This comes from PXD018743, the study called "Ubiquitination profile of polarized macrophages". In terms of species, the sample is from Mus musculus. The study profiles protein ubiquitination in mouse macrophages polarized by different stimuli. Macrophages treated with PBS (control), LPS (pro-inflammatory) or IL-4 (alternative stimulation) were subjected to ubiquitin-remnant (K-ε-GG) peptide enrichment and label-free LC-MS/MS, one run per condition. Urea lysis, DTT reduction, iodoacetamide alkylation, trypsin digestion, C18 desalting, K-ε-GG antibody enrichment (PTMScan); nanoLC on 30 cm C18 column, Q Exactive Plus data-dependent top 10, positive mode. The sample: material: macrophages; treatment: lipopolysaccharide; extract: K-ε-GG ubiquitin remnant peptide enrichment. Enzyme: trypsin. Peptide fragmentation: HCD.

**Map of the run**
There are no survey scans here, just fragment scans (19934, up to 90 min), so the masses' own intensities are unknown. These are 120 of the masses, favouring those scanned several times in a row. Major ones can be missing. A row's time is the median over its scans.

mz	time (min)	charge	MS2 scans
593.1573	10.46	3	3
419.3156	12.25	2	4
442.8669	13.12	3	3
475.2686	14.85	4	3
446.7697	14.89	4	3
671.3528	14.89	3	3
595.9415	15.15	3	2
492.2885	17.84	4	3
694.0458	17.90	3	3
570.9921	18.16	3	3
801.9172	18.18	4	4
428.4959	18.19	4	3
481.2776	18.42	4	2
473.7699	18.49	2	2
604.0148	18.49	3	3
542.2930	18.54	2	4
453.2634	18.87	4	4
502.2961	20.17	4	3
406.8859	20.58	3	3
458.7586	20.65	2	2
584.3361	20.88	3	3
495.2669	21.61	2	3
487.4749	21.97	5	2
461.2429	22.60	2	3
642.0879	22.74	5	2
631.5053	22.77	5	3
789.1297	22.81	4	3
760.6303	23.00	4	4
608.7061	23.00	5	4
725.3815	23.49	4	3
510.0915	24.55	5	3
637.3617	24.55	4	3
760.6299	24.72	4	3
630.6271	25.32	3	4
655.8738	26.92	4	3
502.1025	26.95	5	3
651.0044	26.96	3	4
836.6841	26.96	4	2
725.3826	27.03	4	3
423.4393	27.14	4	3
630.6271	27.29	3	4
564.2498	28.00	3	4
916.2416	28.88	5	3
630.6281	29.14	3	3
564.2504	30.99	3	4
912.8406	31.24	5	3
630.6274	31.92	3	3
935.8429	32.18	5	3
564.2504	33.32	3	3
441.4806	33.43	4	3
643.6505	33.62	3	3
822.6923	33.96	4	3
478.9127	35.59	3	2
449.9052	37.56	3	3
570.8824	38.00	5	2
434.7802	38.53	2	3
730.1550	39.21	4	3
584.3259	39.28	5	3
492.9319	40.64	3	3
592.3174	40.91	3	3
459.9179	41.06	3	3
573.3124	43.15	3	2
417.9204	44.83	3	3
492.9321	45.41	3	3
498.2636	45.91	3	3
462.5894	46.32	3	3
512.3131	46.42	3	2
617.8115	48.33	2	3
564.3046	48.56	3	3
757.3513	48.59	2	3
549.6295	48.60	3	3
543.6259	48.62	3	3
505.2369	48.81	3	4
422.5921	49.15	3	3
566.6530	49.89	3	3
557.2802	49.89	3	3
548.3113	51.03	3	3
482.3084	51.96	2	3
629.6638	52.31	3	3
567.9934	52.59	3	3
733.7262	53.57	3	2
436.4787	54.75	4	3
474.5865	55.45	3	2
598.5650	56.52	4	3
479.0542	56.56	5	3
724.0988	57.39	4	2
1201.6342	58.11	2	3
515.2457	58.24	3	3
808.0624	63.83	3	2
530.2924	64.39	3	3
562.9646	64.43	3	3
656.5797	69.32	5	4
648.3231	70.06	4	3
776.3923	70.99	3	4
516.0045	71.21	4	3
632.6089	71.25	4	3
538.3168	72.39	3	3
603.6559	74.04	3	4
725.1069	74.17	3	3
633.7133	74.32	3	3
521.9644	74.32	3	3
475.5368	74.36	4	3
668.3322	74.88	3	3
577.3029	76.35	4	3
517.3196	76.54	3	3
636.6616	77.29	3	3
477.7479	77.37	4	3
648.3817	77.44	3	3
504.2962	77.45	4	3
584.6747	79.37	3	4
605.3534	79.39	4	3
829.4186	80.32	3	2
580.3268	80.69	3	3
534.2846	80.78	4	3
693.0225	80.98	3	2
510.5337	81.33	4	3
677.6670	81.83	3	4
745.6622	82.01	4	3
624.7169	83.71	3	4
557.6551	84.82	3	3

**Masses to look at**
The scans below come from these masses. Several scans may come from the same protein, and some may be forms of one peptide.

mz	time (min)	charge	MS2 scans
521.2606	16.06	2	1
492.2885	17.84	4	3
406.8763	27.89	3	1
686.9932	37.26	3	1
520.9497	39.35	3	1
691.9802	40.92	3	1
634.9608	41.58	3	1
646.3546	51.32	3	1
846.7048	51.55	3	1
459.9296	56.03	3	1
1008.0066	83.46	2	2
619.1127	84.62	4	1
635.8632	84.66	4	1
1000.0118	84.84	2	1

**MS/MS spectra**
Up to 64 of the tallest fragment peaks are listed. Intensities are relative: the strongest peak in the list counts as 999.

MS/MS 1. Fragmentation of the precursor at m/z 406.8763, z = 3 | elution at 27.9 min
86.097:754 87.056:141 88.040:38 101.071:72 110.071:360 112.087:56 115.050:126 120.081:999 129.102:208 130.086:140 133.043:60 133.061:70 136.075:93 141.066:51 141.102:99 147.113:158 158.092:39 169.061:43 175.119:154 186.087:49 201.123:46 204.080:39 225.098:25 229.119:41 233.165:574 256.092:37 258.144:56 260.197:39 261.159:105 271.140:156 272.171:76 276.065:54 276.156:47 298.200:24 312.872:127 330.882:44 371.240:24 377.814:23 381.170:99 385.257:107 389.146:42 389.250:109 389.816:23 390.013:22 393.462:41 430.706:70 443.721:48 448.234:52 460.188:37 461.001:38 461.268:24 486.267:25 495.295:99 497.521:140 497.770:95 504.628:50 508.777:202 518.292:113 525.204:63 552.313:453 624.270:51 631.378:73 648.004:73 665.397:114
Best candidate: LDC[Carbamidomethyl]AQLK[GG]EK (99%)
Source protein: 2',3'-cyclic-nucleotide 3'-phosphodiesterase (Cnp, P16330)
Ions assigned:
- immonium L/I, 86.097
- immonium D, 88.040
- immonium Q, 101.071
- y(1)-H2O, 129.102
- y(1)-NH3, 130.086
- immonium C(cam), 133.043
- y(1), 147.113
- a(2), 201.123
- b(2), 229.119
- y(2)-H2O, 258.144
- y(2), 276.156
- b(3), 389.146
- b(4), 460.188
- y(3), 518.292
- y(4), 631.378

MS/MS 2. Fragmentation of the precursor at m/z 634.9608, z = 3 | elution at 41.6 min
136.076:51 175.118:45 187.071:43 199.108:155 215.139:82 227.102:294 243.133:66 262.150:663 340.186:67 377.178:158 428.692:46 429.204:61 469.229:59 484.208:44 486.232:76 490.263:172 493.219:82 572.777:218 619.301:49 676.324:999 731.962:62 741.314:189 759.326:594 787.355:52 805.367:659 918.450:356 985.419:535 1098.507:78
Best candidate: K[GG]GEGGTDPELEGELDSR (99%)
Source protein: Anaphase-promoting complex subunit 2 (Anapc2, Q8BZQ7)
Ions assigned:
- y(1), 175.118
- int(GE), 187.071
- int(PE-CO), 199.108
- int(EL-CO), 215.139
- int(PE), 227.102
- int(EL), 243.133
- y(2), 262.150
- int(PEL), 340.186
- y(3), 377.178
- b(8)++, 428.692
- b(3), 429.204
- int(PELE), 469.229
- b(9)-H2O++, 484.208
- b(4), 486.232
- y(4), 490.263
- b(9)++, 493.219
- y(10)++, 572.777
- y(5), 619.301
- y(6), 676.324
- b(7)-H2O, 741.314
- b(7), 759.326
- y(7)-H2O, 787.355
- y(7), 805.367
- y(8), 918.450
- b(9), 985.419
- b(10), 1098.507

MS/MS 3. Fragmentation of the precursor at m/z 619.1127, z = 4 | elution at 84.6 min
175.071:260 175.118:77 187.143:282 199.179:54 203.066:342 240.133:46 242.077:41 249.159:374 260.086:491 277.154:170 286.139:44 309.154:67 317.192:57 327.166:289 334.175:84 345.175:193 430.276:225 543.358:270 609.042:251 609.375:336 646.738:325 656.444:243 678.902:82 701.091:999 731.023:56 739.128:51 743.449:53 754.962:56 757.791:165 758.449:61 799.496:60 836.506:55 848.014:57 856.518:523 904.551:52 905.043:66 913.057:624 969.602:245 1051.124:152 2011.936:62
Best candidate: SDGIYIINLKRTWEKLLLAAR (99%)
Source protein: Small ribosomal subunit protein uS2 (Rpsa, P14206)
Ions assigned:
- a(2), 175.071
- y(1), 175.118
- b(2), 203.066
- b(3)-H2O, 242.077
- int(IY-CO), 249.159
- b(3), 260.086
- int(IY), 277.154
- int(DGI), 286.139
- y(3), 317.192
- int(GIY), 334.175
- y(4), 430.276
- y(5), 543.358
- y(15)+++, 609.042
- y(15)+++ isotope, 609.375
- y(16)+++, 646.738
- y(6), 656.444
- y(11)++, 678.902
- y(17)+++, 701.091
- y(19)+++, 757.791
- y(13)++, 799.496
- y(14)++, 856.518
- y(15)-NH3++, 904.551
- y(15)++, 913.057
- y(16)++, 969.602
- y(17)++, 1051.124

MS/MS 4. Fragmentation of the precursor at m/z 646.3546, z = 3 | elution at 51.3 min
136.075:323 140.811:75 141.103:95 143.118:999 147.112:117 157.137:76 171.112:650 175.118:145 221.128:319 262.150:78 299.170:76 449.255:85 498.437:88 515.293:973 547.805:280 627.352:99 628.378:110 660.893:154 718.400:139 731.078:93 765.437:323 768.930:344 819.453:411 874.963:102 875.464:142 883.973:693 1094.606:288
Best candidate: AVETTDIISK[GG]HLPGVSR (99%)
Source protein: Serine/threonine-protein phosphatase PGAM5, mitochondrial (Pgam5, Q8BX10)
Ions assigned:
- a(2), 143.118
- b(2), 171.112
- y(1), 175.118
- y(2), 262.150
- y(5), 515.293
- y(9)++, 547.805
- y(6), 628.378
- y(11)++, 660.893
- y(12)++, 718.400
- y(7), 765.437
- y(13)++, 768.930
- y(14)++, 819.453
- y(15)-H2O++, 874.963
- y(15)-NH3++, 875.464
- y(15)++, 883.973
- y(9), 1094.606

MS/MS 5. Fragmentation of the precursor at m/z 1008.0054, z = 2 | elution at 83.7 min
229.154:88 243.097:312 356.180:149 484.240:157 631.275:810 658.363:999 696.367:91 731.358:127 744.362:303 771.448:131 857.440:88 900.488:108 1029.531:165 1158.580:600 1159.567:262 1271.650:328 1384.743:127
Best candidate: [Acetyl]-AELQM[Oxidation]LLEEEIPSGK[GG]R (99%)
Source protein: Abl interactor 1 (Abi1, Q8CBW3)
Ions assigned:
- b(2), 243.097
- b(3), 356.180
- b(4), 484.240
- b(5), 631.275
- y(5), 658.363
- b(6), 744.362
- y(6), 771.448
- b(7), 857.440
- y(7), 900.488
- y(8), 1029.531
- y(9), 1158.580
- y(10), 1271.650
- y(11), 1384.743

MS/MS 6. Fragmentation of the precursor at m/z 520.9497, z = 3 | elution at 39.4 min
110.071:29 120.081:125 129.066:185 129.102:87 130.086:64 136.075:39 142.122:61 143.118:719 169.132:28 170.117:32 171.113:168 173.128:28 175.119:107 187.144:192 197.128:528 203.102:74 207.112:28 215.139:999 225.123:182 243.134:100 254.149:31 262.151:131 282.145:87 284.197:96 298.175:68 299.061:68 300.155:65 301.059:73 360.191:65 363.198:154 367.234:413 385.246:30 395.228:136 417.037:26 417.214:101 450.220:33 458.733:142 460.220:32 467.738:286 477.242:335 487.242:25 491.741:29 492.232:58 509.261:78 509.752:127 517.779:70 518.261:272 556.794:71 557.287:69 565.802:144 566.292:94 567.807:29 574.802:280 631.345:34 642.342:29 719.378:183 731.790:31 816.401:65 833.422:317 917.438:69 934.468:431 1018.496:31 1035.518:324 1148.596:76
Best candidate: EIGILTTNK[GG]NTSR (99%)
Source protein: Abl interactor 1 (Abi1, Q8CBW3) (or a close relative)
Ions assigned:
- int(IG-CO), 143.118
- int(IG), 171.113
- y(1), 175.119
- int(TT), 203.102
- a(2), 215.139
- b(2)-H2O, 225.123
- b(2), 243.134
- y(2), 262.151
- b(3)-H2O, 282.145
- int(IGI), 284.197
- b(3), 300.155
- y(5)++, 360.191
- y(3), 363.198
- int(GILT), 385.246
- b(4)-H2O, 395.228
- y(6)++, 417.214
- y(7)-H2O++, 458.733
- y(7)++, 467.738
- y(4), 477.242
- y(8)-H2O++, 509.261
- y(8)-NH3++, 509.752
- y(8)++, 518.261
- y(9)-H2O++, 565.802
- y(9)-NH3++, 566.292
- y(9)++, 574.802
- y(10)++, 631.345
- y(5), 719.378
- y(6)-NH3, 816.401
- y(6), 833.422
- y(7)-NH3, 917.438
- y(7), 934.468
- y(8)-NH3, 1018.496
- y(8), 1035.518
- y(9), 1148.596

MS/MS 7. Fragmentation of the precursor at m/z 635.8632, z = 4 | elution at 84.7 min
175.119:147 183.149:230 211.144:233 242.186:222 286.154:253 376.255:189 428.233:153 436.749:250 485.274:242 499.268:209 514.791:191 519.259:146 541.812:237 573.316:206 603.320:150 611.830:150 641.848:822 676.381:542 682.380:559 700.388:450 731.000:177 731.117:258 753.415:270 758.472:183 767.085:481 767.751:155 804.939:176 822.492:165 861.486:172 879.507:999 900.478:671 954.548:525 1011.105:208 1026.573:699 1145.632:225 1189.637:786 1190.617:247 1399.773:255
Best candidate: LKPGLEKDFLPLYFGWFLTKK (90%)
Source protein: 2',3'-cyclic-nucleotide 3'-phosphodiesterase (Cnp, P16330)
Ions assigned:
- b(2), 242.186
- y(3), 376.255
- b(9)++, 514.791
- y(11)++, 700.388
- y(19)+++, 767.085
- y(6), 822.492
- y(7), 879.507
- y(8), 1026.573
- y(9), 1189.637
- y(11), 1399.773

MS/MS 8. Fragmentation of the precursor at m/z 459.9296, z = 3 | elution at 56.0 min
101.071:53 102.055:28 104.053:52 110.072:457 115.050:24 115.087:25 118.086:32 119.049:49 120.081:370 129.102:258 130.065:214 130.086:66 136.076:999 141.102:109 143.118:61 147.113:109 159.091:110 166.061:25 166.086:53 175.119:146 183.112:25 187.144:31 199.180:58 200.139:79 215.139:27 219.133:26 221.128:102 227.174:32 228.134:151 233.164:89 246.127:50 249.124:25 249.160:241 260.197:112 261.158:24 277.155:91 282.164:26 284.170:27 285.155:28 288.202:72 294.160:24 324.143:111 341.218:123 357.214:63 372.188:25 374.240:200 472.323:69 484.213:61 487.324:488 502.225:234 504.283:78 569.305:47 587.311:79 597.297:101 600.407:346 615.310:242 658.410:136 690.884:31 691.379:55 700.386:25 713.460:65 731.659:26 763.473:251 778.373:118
Best candidate: K[GG]SDGIYIINLK (99%)
Source protein: Small ribosomal subunit protein uS2 (Rpsa, P14206)
Ions assigned:
- y(1)-H2O, 129.102
- y(1)-NH3, 130.086
- immonium Y, 136.076
- y(1), 147.113
- int(II-CO), 199.180
- int(IN-CO), 200.139
- int(II), 227.174
- int(IN), 228.134
- int(IY-CO), 249.160
- y(2), 260.197
- int(IY), 277.155
- int(IIN), 341.218
- y(3)-NH3, 357.214
- y(3), 374.240
- b(4)-H2O, 484.213
- y(4), 487.324
- b(4), 502.225
- int(YIIN), 504.283
- a(5), 587.311
- b(5)-H2O, 597.297
- y(5), 600.407
- b(5), 615.310
- y(6), 763.473
- b(6), 778.373

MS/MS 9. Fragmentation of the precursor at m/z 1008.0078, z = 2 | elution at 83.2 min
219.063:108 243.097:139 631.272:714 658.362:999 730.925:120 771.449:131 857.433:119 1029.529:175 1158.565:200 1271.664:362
Same precursor as scan 5 and at about the same time. The peaks in common include scan 5's b(2), b(5), b(7), y(5), y(6), y(8), y(9) and y(10).
Best candidate: [Acetyl]-AELQM[Oxidation]LLEEEIPSGK[GG]R (90%)
Source protein: Abl interactor 1 (Abi1, Q8CBW3)
Ions assigned:
- b(2), 243.097
- b(5), 631.272
- y(5), 658.362
- y(6), 771.449
- b(7), 857.433
- y(8), 1029.529
- y(9), 1158.565
- y(10), 1271.664

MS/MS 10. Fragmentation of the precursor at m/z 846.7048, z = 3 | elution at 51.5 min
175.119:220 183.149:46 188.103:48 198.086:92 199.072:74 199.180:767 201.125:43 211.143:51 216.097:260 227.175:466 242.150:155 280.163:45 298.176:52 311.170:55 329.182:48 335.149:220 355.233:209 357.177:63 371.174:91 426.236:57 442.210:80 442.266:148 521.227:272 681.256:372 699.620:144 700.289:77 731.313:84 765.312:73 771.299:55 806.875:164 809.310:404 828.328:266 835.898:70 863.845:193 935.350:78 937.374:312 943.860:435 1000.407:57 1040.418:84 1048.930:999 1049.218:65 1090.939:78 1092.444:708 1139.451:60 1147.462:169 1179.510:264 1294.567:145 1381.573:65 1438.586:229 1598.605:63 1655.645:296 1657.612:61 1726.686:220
Best candidate: LLQSPLC[Carbamidomethyl]AGC[Carbamidomethyl]GSDK[GG]QQC[Carbamidomethyl]WC[Carbamidomethyl]R (99%)
Source protein: Anaphase-promoting complex subunit 2 (Anapc2, Q8BZQ7)
Ions assigned:
- y(1), 175.119
- int(PL-CO), 183.149
- int(QS-CO), 188.103
- int(QS-H2O), 198.086
- a(2), 199.180
- int(PL), 211.143
- int(QS), 216.097
- b(2), 227.175
- int(LQ), 242.150
- int(SPL-H2O), 280.163
- int(SPL), 298.176
- int(LQS-H2O), 311.170
- int(LQS), 329.182
- y(2), 335.149
- b(3), 355.233
- int(PLC[Carbamidomethyl]), 371.174
- int(LQSP), 426.236
- int(PLC[Carbamidomethyl]A), 442.210
- b(4), 442.266
- y(3), 521.227
- y(4), 681.256
- y(5), 809.310
- y(12)++, 828.328
- y(13)++, 863.845
- y(14)-NH3++, 935.350
- y(6), 937.374
- y(14)++, 943.860
- y(15)++, 1000.407
- y(16)-NH3++, 1040.418
- y(16)++, 1048.930
- y(17)++, 1092.444
- y(18)-H2O++, 1147.462
- y(7), 1179.510
- y(9), 1381.573
- y(10), 1438.586
- y(12), 1655.645
- y(13), 1726.686

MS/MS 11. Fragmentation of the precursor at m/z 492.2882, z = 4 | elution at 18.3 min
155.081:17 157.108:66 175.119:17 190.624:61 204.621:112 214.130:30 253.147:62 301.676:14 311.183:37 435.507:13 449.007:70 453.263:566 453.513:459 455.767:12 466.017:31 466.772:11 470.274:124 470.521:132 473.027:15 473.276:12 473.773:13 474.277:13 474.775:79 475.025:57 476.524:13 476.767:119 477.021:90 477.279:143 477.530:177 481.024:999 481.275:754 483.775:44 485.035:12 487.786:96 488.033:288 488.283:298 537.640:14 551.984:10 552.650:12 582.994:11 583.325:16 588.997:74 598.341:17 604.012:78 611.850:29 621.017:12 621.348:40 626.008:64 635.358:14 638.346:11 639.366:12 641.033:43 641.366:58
Best candidate: no confident match

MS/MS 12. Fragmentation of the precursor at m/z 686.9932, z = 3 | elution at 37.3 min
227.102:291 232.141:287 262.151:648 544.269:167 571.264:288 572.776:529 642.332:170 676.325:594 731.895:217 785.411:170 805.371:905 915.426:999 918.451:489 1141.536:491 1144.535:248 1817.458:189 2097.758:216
Relative to scan 2, this peptide measures about 156.10 Da heavier. The peaks in common include that scan's y(2), y(6), y(7), y(8) and y(10)++. Moved by the same mass, divided by the ion's charge: that scan's b(4) to 642.332 (b(5) here), b(7) to 915.426 (b(8) here), b(9)++ to 571.264 (b(10)++ here).
Best candidate: RK[GG]GEGGTDPELEGELDSR (90%)
Source protein: Anaphase-promoting complex subunit 2 (Anapc2, Q8BZQ7)
Ions assigned:
- int(PE), 227.102
- y(2), 262.151
- b(10)++, 571.264
- y(10)++, 572.776
- b(5), 642.332
- y(6), 676.325
- y(7), 805.371
- b(8), 915.426
- y(8), 918.451

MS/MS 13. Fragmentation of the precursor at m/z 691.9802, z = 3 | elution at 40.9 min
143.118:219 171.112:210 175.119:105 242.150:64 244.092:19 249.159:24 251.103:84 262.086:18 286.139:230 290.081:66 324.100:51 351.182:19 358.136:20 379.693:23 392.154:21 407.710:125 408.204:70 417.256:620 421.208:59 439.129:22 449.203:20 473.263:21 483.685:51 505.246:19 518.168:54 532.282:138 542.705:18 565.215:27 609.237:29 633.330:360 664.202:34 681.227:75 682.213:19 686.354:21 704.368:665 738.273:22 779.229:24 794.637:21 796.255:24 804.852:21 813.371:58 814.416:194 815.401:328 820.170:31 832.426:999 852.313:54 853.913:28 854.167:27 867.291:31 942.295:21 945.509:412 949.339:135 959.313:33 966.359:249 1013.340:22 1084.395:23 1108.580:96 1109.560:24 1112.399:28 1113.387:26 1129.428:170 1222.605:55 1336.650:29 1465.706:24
Best candidate: VADYC[Carbamidomethyl]ENNYIQATDK[GG]R (99%)
Source protein: Abl interactor 1 (Abi1, Q8CBW3)
Ions assigned:
- a(2), 143.118
- b(2), 171.112
- y(1), 175.119
- int(IQ), 242.150
- int(EN), 244.092
- int(C[Carbamidomethyl]E-CO), 262.086
- b(3), 286.139
- int(C[Carbamidomethyl]E), 290.081
- int(YC[Carbamidomethyl]), 324.100
- int(ENN), 358.136
- int(NNY), 392.154
- y(6)-H2O++, 407.710
- y(6)-NH3++, 408.204
- y(2), 417.256
- a(4), 421.208
- int(DYC[Carbamidomethyl]), 439.129
- b(4), 449.203
- y(7)++, 473.263
- int(C[Carbamidomethyl]ENN), 518.168
- y(3), 532.282
- b(5), 609.237
- y(4), 633.330
- y(5)-H2O, 686.354
- y(5), 704.368
- b(6), 738.273
- y(12)-NH3++, 804.852
- y(12)++, 813.371
- y(6)-H2O, 814.416
- y(6)-NH3, 815.401
- y(6), 832.426
- b(7), 852.313
- y(7), 945.509
- b(8)-NH3, 949.339
- b(8), 966.359
- y(8), 1108.580
- b(9)-NH3, 1112.399
- b(9), 1129.428
- y(9), 1222.605
- y(10), 1336.650
- y(11), 1465.706

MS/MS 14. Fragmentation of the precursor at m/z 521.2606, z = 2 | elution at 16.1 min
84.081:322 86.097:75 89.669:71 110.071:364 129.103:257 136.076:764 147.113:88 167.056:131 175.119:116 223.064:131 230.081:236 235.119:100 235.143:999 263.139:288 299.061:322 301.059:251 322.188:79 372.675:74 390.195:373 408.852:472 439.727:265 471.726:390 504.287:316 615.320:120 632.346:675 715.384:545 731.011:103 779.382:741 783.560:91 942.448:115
Best candidate: VYM[Oxidation]QSK[GG]R (99%)
Source protein: Anaphase-promoting complex subunit 2 (Anapc2, Q8BZQ7)
Ions assigned:
- immonium Y, 136.076
- y(1), 175.119
- a(2), 235.143
- b(2), 263.139
- y(5)++, 390.195
- y(6)-CH4SO++, 439.727
- y(6)++, 471.726
- y(3), 504.287
- y(4)-NH3, 615.320
- y(4), 632.346
- y(5)-CH4SO, 715.384
- y(5), 779.382
- y(6), 942.448

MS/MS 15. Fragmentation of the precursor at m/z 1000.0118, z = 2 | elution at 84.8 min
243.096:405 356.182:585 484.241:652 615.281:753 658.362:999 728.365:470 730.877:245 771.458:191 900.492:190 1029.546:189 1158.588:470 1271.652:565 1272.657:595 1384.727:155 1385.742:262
Relative to scan 5, this peptide measures about 15.99 Da lighter. The peaks in common include scan 5's b(4), y(5), y(6), y(7), y(8), y(9), y(10) and y(11). Moved by the same mass: that scan's b(5) to 615.281, b(6) to 728.365.
Best candidate: [Acetyl]-AELQMLLEEEIPSGK[GG]R (99%)
Source protein: Abl interactor 1 (Abi1, Q8CBW3)
Ions assigned:
- b(2), 243.096
- b(3), 356.182
- b(4), 484.241
- b(5), 615.281
- y(5), 658.362
- b(6), 728.365
- y(6), 771.458
- y(7), 900.492
- y(8), 1029.546
- y(9), 1158.588
- y(10), 1271.652
- y(10) isotope, 1272.657
- y(11), 1384.727
- y(11) isotope, 1385.742

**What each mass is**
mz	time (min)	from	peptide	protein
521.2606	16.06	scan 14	VYM[Oxidation]QSK[GG]R	Anapc2
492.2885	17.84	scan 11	no label	-
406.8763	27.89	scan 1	LDC[Carbamidomethyl]AQLK[GG]EK	Cnp
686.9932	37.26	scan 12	RK[GG]GEGGTDPELEGELDSR	Anapc2
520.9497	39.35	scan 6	EIGILTTNK[GG]NTSR	Abi1 (or a close relative)
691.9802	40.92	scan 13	VADYC[Carbamidomethyl]ENNYIQATDK[GG]R	Abi1
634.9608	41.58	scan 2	K[GG]GEGGTDPELEGELDSR	Anapc2
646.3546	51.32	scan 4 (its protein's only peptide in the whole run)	AVETTDIISK[GG]HLPGVSR	Pgam5 (rests on one peptide)
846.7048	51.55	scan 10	LLQSPLC[Carbamidomethyl]AGC[Carbamidomethyl]GSDK[GG]QQC[Carbamidomethyl]WC[Carbamidomethyl]R	Anapc2
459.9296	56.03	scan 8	K[GG]SDGIYIINLK	Rpsa
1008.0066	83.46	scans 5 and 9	[Acetyl]-AELQM[Oxidation]LLEEEIPSGK[GG]R	Abi1
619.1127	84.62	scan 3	SDGIYIINLKRTWEKLLLAAR	Rpsa
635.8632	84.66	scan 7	LKPGLEKDFLPLYFGWFLTKK	Cnp
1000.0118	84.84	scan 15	[Acetyl]-AELQMLLEEEIPSGK[GG]R	Abi1

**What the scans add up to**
- Scans 1 and 7: 2 peptides of 2',3'-cyclic-nucleotide 3'-phosphodiesterase (Cnp, P16330). These scans cover residues 155-163 and 176-196 of its 420 residues.
- Scans 2, 10, 12 and 14: 4 peptides of Anaphase-promoting complex subunit 2 (Anapc2, Q8BZQ7). These scans cover residues 198-221 and 230-249 of its 837 residues.
- Scans 3 and 8: 2 peptides of Small ribosomal subunit protein uS2 (Rpsa, P14206). These scans cover residues 42-63 of its 295 residues.
- Scans 5, 6, 9, 13 and 15: 3 peptides of Abl interactor 1 (Abi1, Q8CBW3). These scans cover residues 2-17, 29-44 and 108-120 of its 481 residues. 1 of the peptides could also come from a close relative.